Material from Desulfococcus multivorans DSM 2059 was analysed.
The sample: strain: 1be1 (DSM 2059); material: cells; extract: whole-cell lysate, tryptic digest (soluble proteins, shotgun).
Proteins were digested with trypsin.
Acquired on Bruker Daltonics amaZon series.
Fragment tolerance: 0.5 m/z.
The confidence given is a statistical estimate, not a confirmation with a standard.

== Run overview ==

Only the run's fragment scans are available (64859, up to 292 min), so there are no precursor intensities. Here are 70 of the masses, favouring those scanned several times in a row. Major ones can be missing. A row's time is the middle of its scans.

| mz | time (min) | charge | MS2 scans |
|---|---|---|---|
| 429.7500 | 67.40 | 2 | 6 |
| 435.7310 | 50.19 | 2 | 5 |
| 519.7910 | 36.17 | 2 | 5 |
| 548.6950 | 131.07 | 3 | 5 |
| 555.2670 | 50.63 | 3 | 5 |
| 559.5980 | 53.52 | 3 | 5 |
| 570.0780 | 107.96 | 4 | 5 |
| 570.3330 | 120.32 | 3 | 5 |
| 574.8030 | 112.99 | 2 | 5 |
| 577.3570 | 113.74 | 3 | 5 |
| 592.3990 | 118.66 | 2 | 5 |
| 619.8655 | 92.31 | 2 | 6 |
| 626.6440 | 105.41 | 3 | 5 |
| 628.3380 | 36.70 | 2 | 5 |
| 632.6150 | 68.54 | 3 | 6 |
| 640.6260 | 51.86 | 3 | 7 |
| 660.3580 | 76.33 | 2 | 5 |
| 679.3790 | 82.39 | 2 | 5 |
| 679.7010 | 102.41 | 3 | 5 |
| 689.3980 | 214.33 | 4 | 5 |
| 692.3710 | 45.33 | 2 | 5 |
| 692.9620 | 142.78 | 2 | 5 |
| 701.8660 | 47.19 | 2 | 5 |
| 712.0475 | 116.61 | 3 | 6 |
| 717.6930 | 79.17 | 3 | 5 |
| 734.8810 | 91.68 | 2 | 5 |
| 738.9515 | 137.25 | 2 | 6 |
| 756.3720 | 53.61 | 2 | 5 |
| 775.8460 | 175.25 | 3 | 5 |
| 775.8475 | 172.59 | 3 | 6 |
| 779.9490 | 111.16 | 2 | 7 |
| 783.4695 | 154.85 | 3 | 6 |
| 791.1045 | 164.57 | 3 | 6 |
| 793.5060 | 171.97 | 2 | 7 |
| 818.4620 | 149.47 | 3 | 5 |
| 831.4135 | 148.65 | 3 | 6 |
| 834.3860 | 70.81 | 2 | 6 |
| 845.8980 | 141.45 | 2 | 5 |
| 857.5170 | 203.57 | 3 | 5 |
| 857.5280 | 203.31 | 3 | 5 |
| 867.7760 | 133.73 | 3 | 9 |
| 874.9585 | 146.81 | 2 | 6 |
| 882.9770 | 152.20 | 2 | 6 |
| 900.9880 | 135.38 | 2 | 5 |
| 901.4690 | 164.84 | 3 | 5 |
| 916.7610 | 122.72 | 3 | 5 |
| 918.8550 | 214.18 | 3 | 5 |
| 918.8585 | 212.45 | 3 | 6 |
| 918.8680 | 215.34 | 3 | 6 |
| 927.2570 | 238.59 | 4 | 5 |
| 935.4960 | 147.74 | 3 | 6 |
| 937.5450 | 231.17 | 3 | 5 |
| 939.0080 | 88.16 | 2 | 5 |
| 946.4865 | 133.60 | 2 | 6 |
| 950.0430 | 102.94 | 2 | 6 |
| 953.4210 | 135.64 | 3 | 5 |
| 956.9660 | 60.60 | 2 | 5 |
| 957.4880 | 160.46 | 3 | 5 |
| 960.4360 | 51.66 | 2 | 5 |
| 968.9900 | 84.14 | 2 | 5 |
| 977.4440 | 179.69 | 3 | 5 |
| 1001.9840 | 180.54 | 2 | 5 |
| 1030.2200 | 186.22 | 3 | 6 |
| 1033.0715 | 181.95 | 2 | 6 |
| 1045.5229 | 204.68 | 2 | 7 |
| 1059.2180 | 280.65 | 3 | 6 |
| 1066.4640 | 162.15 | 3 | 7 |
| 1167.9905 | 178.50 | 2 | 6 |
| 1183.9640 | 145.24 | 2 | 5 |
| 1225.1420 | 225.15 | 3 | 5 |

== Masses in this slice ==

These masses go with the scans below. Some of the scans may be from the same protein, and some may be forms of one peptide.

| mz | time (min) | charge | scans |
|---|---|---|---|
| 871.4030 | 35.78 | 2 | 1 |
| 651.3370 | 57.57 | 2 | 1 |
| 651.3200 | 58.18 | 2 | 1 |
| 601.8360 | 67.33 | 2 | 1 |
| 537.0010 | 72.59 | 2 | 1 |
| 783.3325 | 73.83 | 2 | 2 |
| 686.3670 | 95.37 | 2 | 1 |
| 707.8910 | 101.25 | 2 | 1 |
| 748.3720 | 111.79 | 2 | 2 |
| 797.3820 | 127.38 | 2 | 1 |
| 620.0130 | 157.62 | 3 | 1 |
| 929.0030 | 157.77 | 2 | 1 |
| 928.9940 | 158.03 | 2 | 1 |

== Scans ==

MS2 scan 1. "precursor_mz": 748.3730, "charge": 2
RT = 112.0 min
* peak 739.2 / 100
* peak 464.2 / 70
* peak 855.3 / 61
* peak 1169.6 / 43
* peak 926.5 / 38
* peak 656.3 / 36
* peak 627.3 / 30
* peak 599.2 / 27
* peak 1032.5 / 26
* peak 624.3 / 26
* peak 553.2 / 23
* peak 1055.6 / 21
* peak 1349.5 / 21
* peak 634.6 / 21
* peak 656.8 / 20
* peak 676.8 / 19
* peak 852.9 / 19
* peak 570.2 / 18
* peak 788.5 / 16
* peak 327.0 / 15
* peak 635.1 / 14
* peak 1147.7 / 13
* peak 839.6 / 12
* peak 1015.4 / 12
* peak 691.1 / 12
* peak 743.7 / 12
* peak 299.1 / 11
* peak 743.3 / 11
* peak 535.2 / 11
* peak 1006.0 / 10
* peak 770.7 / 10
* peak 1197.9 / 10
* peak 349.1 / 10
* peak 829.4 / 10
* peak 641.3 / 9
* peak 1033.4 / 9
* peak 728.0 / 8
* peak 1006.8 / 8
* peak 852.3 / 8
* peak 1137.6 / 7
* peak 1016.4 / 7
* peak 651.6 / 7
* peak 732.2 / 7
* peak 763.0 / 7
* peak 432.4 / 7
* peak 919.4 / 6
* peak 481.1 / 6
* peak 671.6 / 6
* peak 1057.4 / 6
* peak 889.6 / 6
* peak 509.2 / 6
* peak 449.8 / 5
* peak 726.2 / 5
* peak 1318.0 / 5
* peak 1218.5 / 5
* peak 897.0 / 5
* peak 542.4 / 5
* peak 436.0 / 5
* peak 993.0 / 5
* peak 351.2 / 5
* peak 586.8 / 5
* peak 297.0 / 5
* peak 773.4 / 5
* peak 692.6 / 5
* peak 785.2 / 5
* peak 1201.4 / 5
Assigned peaks:
p-H2O²⁺ 739.2
y4 464.2
y7 855.3
y10 1169.6
y8 926.5
y5 627.3
b10 1032.5
b7-NH3 624.3
b6-NH3 553.2
y9 1055.6
b13 1349.5
b6 570.2
b4 327.0
y11²⁺ 635.1
b11 1147.7
b10-NH3 1015.4
a4 299.1
y3 349.1
b7 641.3
b10 13C 1033.4
b9-NH3 852.3
b10-NH3 13C 1016.4
b12 1218.5
a6 542.4
b12-NH3 1201.4
Hits:
1. GGIVNEADLYDAMK, probability 0.99

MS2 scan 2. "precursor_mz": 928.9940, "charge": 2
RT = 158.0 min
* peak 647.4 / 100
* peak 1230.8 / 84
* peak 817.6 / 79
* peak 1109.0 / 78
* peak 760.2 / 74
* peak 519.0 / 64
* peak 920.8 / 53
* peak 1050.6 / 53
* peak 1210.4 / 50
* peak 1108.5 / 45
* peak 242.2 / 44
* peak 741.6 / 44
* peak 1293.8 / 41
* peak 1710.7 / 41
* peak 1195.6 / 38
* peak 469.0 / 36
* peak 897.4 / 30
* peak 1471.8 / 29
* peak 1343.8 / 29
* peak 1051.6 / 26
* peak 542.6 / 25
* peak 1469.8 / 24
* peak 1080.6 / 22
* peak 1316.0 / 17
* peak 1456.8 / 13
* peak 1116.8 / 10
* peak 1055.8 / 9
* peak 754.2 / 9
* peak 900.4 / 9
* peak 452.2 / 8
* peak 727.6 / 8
Assigned peaks:
y5 647.4
y7 817.6
y6 760.2
y4 519.0
b7 741.6
b16 1710.7
y12 1343.8
b14 1469.8
b11-NH3 1080.6
y10 1116.8
Hits:
1. VLVSDNLGEIGIQMLQK, probability 0.99

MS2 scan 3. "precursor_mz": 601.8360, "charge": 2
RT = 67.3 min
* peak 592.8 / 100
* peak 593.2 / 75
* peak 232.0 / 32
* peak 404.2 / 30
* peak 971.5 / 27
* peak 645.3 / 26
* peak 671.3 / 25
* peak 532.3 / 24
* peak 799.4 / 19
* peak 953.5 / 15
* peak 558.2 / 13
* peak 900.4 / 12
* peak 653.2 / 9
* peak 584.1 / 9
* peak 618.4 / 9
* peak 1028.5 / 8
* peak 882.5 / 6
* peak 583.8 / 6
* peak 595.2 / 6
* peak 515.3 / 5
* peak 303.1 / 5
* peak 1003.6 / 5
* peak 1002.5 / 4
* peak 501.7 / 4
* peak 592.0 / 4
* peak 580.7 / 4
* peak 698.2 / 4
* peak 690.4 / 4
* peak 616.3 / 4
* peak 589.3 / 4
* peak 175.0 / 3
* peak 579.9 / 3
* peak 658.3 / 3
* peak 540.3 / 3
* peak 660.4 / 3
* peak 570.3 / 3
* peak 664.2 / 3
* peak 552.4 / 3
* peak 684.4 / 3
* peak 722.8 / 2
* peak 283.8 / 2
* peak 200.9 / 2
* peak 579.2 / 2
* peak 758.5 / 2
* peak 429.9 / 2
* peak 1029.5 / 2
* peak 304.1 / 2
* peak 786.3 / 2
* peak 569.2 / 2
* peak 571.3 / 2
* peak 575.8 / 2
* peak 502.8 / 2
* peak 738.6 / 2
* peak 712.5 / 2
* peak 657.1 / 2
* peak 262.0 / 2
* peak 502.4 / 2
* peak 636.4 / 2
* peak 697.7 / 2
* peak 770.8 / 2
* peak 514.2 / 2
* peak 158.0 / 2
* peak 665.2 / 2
Assigned peaks:
p-H2O²⁺ 592.8
y2 232.0
y4 404.2
b9 971.5
y6 645.3
b6 671.3
y5 532.3
b7 799.4
b9-H2O 953.5
b5 558.2
b8 900.4
b6-H2O 653.2
b10 1028.5
y5-NH3 515.3
y3 303.1
y9 1002.5
y1 175.0
b5-H2O 540.3
y7 758.5
b10 13C 1029.5
y5-H2O 514.2
Hits:
1. VTEDLLQTAGR, probability 0.99

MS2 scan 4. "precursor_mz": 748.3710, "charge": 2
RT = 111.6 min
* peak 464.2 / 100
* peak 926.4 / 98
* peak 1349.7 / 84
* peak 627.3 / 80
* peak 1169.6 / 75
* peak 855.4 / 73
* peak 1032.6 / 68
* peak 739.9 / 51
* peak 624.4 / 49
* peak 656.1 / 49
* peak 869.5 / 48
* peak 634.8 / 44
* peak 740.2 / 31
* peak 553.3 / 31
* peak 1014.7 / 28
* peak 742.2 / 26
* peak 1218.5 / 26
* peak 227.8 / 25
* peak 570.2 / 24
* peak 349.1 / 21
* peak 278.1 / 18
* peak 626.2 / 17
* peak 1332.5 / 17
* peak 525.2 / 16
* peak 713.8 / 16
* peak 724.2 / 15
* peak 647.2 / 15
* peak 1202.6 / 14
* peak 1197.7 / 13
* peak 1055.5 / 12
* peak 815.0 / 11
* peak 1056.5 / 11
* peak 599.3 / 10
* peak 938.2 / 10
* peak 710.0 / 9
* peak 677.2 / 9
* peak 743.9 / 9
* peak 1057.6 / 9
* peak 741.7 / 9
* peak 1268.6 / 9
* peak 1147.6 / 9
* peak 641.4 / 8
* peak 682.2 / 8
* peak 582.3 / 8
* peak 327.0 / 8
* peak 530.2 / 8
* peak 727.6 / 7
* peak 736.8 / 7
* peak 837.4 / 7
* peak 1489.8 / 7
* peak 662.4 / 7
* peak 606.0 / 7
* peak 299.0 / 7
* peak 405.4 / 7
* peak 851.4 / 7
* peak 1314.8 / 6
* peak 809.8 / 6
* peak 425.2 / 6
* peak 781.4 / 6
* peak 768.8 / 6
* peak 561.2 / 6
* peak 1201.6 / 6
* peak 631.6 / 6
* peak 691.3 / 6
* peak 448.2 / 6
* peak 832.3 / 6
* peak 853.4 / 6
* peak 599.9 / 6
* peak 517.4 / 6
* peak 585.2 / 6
Same precursor as scan 1 and at about the same time. The peaks in common include that scan's y3, y4, y5, y7, y8, y9, y10 and y11²⁺.
Assigned peaks:
y4 464.2
y8 926.4
b13 1349.7
y5 627.3
y10 1169.6
y7 855.4
b10 1032.6
b9 869.5
y11²⁺ 634.8
y6 740.2
b6-NH3 553.3
b12 1218.5
b3 227.8
b6 570.2
y3 349.1
y2 278.1
b13-NH3 1332.5
y9 1055.5
y11 1268.6
b11 1147.6
b7 641.4
b4 327.0
y7-H2O 837.4
b9-H2O 851.4
b12-NH3 1201.6
y12²⁺ 691.3
y10²⁺ 585.2
Hits:
1. GGIVNEADLYDAMK, probability 0.99

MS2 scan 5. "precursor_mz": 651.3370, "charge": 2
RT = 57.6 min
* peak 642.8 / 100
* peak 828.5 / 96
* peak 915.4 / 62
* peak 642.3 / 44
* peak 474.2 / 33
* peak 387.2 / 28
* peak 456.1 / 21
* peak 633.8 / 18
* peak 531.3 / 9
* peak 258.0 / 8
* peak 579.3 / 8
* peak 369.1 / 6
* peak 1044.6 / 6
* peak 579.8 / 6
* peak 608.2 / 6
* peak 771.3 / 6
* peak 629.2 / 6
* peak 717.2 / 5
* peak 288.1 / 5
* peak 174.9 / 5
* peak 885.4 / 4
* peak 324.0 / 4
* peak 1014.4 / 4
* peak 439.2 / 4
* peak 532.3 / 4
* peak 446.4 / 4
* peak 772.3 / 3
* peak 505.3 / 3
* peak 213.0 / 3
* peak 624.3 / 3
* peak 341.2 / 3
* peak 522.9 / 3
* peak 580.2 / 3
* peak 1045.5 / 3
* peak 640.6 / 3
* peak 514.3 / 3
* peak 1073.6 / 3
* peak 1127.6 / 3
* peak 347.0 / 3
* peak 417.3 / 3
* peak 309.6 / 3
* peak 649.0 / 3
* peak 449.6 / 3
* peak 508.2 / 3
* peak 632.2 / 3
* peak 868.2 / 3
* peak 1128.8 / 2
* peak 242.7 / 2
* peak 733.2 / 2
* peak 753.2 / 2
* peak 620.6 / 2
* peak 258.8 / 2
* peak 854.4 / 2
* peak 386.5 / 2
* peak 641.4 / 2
Assigned peaks:
p-H2O²⁺ 642.8
y7 828.5
y8 915.4
b5 474.2
b4 387.2
b5-H2O 456.1
y4 531.3
b3 258.0
y10²⁺ 579.3
b4-H2O 369.1
y9 1044.6
b8 771.3
y2 288.1
b9 885.4
b10 1014.4
y4 13C 532.3
b8 13C 772.3
b7-H2O 624.3
y9 13C 1045.5
b11 1127.6
y3 417.3
b11 13C 1128.8
Hits:
1. SGLESPAENELR, probability 0.99

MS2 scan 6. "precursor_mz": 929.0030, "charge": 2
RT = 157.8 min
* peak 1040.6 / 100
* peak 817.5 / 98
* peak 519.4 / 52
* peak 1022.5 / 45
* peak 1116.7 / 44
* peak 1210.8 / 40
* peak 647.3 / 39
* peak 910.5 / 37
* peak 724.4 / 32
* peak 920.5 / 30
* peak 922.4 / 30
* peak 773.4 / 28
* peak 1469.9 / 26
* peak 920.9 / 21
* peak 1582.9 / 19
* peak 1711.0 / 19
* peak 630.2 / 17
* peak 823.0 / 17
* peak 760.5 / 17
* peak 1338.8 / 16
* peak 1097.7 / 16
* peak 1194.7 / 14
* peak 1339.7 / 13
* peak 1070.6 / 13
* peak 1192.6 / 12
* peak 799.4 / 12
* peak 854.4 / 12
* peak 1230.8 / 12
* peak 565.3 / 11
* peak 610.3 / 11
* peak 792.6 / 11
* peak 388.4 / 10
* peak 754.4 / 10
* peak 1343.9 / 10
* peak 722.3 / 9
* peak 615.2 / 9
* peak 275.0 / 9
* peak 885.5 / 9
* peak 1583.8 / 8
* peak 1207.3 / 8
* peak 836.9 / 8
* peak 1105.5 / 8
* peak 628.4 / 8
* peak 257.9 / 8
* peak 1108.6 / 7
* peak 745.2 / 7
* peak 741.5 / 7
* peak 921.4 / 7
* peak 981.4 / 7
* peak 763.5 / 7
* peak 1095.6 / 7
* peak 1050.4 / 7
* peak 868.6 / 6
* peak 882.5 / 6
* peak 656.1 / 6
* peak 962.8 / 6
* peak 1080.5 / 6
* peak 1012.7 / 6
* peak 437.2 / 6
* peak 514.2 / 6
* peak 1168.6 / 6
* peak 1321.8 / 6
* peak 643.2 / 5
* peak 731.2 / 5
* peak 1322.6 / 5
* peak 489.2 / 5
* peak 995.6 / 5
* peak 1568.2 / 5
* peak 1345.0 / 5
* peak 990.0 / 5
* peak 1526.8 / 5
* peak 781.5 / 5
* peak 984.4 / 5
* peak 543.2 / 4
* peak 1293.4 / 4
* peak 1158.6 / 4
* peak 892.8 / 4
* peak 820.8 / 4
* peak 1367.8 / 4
Same precursor as scan 2 and at about the same time. Shared peaks include scan 2's b14, b16, y4, y5, y6, y7, y10 and y12.
Assigned peaks:
b10 1040.6
y7 817.5
y4 519.4
b10-H2O 1022.5
y10 1116.7
b12 1210.8
y5 647.3
b9-NH3 910.5
b7-NH3 724.4
p-H2O²⁺ 920.5
y14²⁺ 773.4
b14 1469.9
p-NH3²⁺ 920.9
b15 1582.9
b16 1711.0
y15²⁺ 823.0
y6 760.5
b13 1338.8
b11 1097.7
b13 13C 1339.7
b6-H2O 610.3
y3 388.4
y12 1343.9
b15 13C 1583.8
b6 628.4
b7 741.5
a10 1012.7
b13-NH3 1321.8
b13-NH3 13C 1322.6
y12 13C 1345.0
b8-NH3 781.5
Hits:
1. VLVSDNLGEIGIQMLQK, probability 0.99

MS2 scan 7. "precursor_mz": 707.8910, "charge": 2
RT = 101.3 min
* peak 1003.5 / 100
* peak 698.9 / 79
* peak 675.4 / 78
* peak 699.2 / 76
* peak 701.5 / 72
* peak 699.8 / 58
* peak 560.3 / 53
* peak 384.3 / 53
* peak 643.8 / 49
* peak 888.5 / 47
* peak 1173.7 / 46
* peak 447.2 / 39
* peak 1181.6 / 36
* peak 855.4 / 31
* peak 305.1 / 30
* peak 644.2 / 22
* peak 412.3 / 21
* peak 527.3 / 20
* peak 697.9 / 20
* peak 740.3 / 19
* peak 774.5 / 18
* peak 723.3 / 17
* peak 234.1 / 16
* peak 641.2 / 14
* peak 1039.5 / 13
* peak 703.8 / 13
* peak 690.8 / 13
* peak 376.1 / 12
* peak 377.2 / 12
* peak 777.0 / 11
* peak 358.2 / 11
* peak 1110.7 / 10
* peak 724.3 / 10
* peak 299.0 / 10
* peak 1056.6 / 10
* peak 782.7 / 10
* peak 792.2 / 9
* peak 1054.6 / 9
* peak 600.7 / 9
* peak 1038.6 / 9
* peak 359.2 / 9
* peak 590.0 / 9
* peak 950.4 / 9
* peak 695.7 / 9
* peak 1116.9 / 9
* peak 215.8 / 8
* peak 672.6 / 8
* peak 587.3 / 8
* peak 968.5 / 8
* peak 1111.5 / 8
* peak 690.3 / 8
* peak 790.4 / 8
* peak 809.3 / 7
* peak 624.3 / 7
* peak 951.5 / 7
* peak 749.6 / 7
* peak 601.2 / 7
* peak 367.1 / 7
Assigned peaks:
y10 1003.5
p-H2O²⁺ 698.9
y7 675.4
y6 560.3
a5 384.3
y13²⁺ 643.8
y9 888.5
y12 1173.7
y5 447.2
b13 1181.6
b9 855.4
y3 305.1
b5 412.3
b6 527.3
b8 740.3
y8 774.5
b8-NH3 723.3
y2 234.1
b7 641.2
b11 1039.5
y4 376.1
y4-H2O 358.2
b8-NH3 13C 724.3
b4 299.0
b10-H2O 950.4
y14²⁺ 672.6
y12²⁺ 587.3
b10 968.5
b7-NH3 624.3
Hits:
1. AGIGLDNVDIAAASK, probability 0.99

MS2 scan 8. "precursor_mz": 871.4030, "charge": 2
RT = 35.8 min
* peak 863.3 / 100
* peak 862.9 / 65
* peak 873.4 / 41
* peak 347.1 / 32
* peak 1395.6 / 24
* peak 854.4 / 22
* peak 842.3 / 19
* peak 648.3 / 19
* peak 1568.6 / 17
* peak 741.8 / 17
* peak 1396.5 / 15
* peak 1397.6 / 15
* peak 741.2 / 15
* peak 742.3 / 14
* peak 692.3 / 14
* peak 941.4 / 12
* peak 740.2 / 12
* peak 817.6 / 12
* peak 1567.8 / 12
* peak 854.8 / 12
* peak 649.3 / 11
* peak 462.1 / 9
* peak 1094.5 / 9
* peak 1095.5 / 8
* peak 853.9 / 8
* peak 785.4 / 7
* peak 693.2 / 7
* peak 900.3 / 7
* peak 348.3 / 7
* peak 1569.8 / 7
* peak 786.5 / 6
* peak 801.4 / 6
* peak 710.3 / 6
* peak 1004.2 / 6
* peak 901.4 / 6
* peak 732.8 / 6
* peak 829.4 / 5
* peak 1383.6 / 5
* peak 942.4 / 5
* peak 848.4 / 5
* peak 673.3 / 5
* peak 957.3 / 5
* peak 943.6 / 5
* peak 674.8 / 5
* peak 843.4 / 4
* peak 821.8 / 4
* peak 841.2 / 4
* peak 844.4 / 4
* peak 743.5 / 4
Assigned peaks:
p-NH3²⁺ 863.3
y3 347.1
b13 1395.6
y8 842.3
y6 648.3
y14²⁺ 741.8
b13 13C 1396.5
y13²⁺ 692.3
y9 941.4
b15 1567.8
y4 462.1
b10 1094.5
y7 785.4
b8 900.3
b7 801.4
y14-H2O²⁺ 732.8
y13 1383.6
y9 13C 942.4
b6 673.3
b9 957.3
y8 13C 843.4
Hits:
1. MQVGQEQVGHGEDGDR, probability 0.99

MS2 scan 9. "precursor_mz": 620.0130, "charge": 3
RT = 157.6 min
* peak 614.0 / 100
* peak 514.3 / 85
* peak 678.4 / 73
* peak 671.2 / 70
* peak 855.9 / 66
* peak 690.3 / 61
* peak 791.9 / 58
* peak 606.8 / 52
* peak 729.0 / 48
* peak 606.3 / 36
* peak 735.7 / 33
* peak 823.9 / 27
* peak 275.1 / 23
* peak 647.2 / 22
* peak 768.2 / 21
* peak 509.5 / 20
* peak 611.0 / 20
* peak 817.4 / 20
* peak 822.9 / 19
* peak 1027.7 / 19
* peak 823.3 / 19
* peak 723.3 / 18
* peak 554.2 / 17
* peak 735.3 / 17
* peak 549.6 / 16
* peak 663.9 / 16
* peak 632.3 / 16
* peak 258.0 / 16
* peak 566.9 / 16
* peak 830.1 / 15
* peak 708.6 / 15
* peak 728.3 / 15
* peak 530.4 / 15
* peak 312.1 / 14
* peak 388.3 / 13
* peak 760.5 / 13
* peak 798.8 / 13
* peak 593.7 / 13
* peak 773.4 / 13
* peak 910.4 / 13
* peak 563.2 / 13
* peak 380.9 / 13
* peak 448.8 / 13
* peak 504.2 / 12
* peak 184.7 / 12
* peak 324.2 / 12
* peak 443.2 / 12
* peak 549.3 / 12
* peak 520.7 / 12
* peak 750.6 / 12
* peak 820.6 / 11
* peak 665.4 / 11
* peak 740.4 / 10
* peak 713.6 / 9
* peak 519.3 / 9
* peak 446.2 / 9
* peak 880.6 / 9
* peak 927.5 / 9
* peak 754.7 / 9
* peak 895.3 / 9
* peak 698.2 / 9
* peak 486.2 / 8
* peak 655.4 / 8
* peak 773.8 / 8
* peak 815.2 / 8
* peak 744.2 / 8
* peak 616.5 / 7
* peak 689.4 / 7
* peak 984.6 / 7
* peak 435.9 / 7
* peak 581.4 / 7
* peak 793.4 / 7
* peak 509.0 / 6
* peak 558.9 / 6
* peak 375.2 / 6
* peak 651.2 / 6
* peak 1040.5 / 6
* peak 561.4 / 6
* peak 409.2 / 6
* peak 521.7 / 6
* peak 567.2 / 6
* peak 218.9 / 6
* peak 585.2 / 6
Assigned peaks:
p-H2O³⁺ 614.0
b5 514.3
b16²⁺ 855.9
b15²⁺ 791.9
b12²⁺ 606.3
b14²⁺ 735.7
y2 275.1
y5 647.2
y7 817.4
y15²⁺ 822.9
b7-H2O 723.3
y9²⁺ 530.4
b3 312.1
y3 388.3
y6 760.5
y14²⁺ 773.4
y6²⁺ 380.9
y5²⁺ 324.2
b11²⁺ 549.3
b10²⁺ 520.7
y4 519.3
b9 927.5
y10²⁺ 558.9
b10 1040.5
y7²⁺ 409.2
Hits:
1. VLVSDNLGEIGIQMLQK via the M+1 peak, probability 0.99

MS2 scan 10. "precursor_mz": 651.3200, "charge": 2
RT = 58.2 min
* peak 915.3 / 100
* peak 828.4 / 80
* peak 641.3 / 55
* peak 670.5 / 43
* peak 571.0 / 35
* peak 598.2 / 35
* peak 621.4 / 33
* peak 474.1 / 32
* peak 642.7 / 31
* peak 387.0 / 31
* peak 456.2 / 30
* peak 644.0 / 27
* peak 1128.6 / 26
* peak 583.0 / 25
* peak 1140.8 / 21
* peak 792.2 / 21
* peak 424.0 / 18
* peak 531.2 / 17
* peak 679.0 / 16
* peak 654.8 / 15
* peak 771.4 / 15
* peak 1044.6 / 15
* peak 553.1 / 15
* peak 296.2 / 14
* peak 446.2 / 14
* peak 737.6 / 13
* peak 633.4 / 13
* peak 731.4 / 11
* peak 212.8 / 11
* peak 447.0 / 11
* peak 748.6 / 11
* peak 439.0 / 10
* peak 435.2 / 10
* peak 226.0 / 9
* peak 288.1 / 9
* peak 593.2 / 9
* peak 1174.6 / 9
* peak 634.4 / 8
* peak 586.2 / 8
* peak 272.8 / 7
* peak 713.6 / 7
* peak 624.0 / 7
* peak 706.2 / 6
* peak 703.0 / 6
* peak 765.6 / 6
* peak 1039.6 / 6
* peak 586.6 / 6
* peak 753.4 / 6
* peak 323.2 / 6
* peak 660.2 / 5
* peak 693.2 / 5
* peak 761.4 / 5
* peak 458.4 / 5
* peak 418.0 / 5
The same precursor as scan 5. The peaks in common include scan 5's b4, b5, b8, y2, y4, y7, y8 and y9.
Assigned peaks:
y8 915.3
y7 828.4
b6 571.0
b5 474.1
b4 387.0
b5-H2O 456.2
y4 531.2
b8 771.4
y9 1044.6
b6-H2O 553.1
a5 446.2
y6 731.4
y2 288.1
b8-H2O 753.4
y5 660.2
y8²⁺ 458.4
Hits:
1. SGLESPAENELR, probability 0.99

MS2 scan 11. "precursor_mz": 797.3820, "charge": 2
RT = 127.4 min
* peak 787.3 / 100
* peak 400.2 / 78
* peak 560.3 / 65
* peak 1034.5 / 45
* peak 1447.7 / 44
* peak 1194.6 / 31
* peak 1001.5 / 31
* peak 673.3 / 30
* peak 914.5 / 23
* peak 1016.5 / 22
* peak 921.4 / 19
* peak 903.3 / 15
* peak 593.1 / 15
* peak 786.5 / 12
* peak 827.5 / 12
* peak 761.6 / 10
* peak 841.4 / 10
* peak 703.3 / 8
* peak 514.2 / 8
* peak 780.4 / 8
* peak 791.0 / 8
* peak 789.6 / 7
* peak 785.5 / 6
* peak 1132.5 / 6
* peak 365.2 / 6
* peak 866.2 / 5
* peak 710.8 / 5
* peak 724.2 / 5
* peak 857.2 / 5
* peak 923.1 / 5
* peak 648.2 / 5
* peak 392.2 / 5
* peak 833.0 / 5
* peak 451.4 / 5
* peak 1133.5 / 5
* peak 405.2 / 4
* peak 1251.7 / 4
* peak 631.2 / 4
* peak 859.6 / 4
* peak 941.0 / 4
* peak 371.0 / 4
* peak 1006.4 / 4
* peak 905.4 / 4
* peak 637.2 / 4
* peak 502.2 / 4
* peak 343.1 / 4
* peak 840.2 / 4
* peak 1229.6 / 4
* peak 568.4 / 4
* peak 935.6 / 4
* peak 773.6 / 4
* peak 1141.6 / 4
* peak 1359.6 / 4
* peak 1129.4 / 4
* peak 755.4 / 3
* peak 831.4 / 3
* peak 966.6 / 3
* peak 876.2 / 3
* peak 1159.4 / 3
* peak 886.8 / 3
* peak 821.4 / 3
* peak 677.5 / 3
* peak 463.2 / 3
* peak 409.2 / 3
Assigned peaks:
y4 400.2
y5 560.3
b9 1034.5
b13 1447.7
b10 1194.6
y9 1001.5
y6 673.3
y8 914.5
b9-H2O 1016.5
b8 921.4
b8-H2O 903.3
b5 593.1
y7 786.5
y12²⁺ 703.3
y10 1132.5
y10 13C 1133.5
b11 1251.7
a9 1006.4
y3 343.1
Hits:
1. MGC[Carbamidomethyl]LMSQLIC[Carbamidomethyl]GPVK, probability 0.99

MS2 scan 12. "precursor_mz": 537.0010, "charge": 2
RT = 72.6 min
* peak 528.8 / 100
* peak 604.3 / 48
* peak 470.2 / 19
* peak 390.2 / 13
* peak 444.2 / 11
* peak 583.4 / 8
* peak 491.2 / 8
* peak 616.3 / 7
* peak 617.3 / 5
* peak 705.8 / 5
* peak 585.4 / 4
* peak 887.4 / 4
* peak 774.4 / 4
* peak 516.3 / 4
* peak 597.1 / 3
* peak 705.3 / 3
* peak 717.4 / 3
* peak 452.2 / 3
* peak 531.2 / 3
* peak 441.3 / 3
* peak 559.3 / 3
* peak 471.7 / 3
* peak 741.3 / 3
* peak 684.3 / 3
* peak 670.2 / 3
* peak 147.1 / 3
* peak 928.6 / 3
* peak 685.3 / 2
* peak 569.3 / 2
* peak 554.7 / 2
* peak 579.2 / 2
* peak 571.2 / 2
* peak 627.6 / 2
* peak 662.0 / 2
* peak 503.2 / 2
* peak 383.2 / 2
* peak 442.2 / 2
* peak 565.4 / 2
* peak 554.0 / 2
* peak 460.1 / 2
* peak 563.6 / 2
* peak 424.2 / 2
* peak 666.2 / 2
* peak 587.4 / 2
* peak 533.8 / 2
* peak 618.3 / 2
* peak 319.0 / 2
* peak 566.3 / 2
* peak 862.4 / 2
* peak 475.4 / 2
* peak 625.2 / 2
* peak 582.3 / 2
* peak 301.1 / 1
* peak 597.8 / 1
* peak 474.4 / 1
Assigned peaks: none
Hits: no reliable match

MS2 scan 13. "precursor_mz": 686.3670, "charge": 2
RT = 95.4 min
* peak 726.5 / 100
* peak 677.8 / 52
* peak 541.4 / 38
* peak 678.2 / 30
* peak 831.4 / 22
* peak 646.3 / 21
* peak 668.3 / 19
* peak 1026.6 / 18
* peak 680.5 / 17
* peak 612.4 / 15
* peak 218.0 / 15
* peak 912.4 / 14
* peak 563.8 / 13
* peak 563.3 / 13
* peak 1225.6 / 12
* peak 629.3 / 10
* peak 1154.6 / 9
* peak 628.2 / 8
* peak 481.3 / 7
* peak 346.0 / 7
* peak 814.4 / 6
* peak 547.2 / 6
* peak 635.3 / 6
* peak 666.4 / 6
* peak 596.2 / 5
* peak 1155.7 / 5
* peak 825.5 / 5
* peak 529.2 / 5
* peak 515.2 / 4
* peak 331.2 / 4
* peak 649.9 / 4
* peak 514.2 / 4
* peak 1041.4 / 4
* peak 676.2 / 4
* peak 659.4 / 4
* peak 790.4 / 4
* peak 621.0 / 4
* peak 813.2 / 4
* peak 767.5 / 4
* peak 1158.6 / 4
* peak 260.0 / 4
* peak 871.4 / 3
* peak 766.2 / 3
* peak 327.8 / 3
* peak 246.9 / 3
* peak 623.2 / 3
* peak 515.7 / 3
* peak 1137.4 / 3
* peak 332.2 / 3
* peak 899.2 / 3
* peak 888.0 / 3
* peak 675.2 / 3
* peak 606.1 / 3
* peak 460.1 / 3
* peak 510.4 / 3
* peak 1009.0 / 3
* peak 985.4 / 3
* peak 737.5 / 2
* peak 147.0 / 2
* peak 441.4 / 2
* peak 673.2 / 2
Assigned peaks:
y7 726.5
p-H2O²⁺ 677.8
y5 541.4
p-NH3²⁺ 678.2
b8 831.4
b6 646.3
y10 1026.6
y6 612.4
y2 218.0
y9 912.4
y11²⁺ 563.8
b12 1225.6
b6-NH3 629.3
b11 1154.6
b6-H2O 628.2
b3 346.0
b8-NH3 814.4
b5 547.2
b11 13C 1155.7
y8 825.5
b5-H2O 529.2
y3 331.2
b10 1041.4
b11-NH3 1137.4
b4 460.1
y1 147.0
Hits:
1. DMVNSVNAPIIAK, probability 0.99

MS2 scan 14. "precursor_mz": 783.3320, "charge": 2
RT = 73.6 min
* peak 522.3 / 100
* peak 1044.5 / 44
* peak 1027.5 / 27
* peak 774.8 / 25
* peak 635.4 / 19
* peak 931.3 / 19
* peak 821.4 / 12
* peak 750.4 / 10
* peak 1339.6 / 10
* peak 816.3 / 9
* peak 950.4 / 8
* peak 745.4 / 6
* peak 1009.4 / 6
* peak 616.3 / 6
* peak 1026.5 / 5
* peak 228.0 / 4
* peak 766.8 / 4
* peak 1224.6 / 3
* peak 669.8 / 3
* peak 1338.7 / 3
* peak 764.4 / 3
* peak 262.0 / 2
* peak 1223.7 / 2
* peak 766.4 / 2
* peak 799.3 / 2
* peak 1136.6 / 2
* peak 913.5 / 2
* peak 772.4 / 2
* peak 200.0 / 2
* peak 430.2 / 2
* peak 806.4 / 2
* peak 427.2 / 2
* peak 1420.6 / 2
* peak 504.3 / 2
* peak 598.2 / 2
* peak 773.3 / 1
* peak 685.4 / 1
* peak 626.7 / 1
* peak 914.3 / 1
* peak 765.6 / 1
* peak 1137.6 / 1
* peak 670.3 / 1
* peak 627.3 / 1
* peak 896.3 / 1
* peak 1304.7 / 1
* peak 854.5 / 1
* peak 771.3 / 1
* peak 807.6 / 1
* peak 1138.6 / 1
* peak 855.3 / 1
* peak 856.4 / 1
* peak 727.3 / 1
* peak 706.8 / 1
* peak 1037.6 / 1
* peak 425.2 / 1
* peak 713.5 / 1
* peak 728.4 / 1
Assigned peaks: none
Hits: unknown

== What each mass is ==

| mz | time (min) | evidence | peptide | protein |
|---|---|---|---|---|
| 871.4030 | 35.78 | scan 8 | MQVGQEQVGHGEDGDR | D-3-phosphoglycerate dehydrogenase (S7TC93) |
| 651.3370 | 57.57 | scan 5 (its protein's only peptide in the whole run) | SGLESPAENELR | DUF3786 domain-containing protein (S7UU43) (rests on one peptide) |
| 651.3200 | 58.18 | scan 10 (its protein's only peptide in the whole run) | SGLESPAENELR | DUF3786 domain-containing protein (S7UU43) (rests on one peptide) |
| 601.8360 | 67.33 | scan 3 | VTEDLLQTAGR | D-3-phosphoglycerate dehydrogenase (S7TC93) |
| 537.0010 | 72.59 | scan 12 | unassigned | - |
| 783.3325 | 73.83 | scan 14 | unassigned | - |
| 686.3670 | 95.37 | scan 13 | DMVNSVNAPIIAK | D-3-phosphoglycerate dehydrogenase (S7TC93) |
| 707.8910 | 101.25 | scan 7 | AGIGLDNVDIAAASK | D-3-phosphoglycerate dehydrogenase (S7TC93) |
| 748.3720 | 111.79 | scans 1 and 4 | GGIVNEADLYDAMK | D-3-phosphoglycerate dehydrogenase (S7TC93) |
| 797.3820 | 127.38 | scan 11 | MGC[Carbamidomethyl]LMSQLIC[Carbamidomethyl]GPVK | D-3-phosphoglycerate dehydrogenase (S7TC93) |
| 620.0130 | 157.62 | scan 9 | VLVSDNLGEIGIQMLQK via the M+1 peak | D-3-phosphoglycerate dehydrogenase (S7TC93) |
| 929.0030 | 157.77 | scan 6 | VLVSDNLGEIGIQMLQK | D-3-phosphoglycerate dehydrogenase (S7TC93) |
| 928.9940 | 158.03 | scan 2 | VLVSDNLGEIGIQMLQK | D-3-phosphoglycerate dehydrogenase (S7TC93) |

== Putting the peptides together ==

- Scans 1, 2, 3, 4, 6, 7, 8, 9, 11 and 13: 7 peptides of D-3-phosphoglycerate dehydrogenase (dsmv_3382, S7TC93). These scans cover residues 3-19, 54-64, 71-85, 232-245, 334-347, 380-392 and 483-498 of its 531 residues.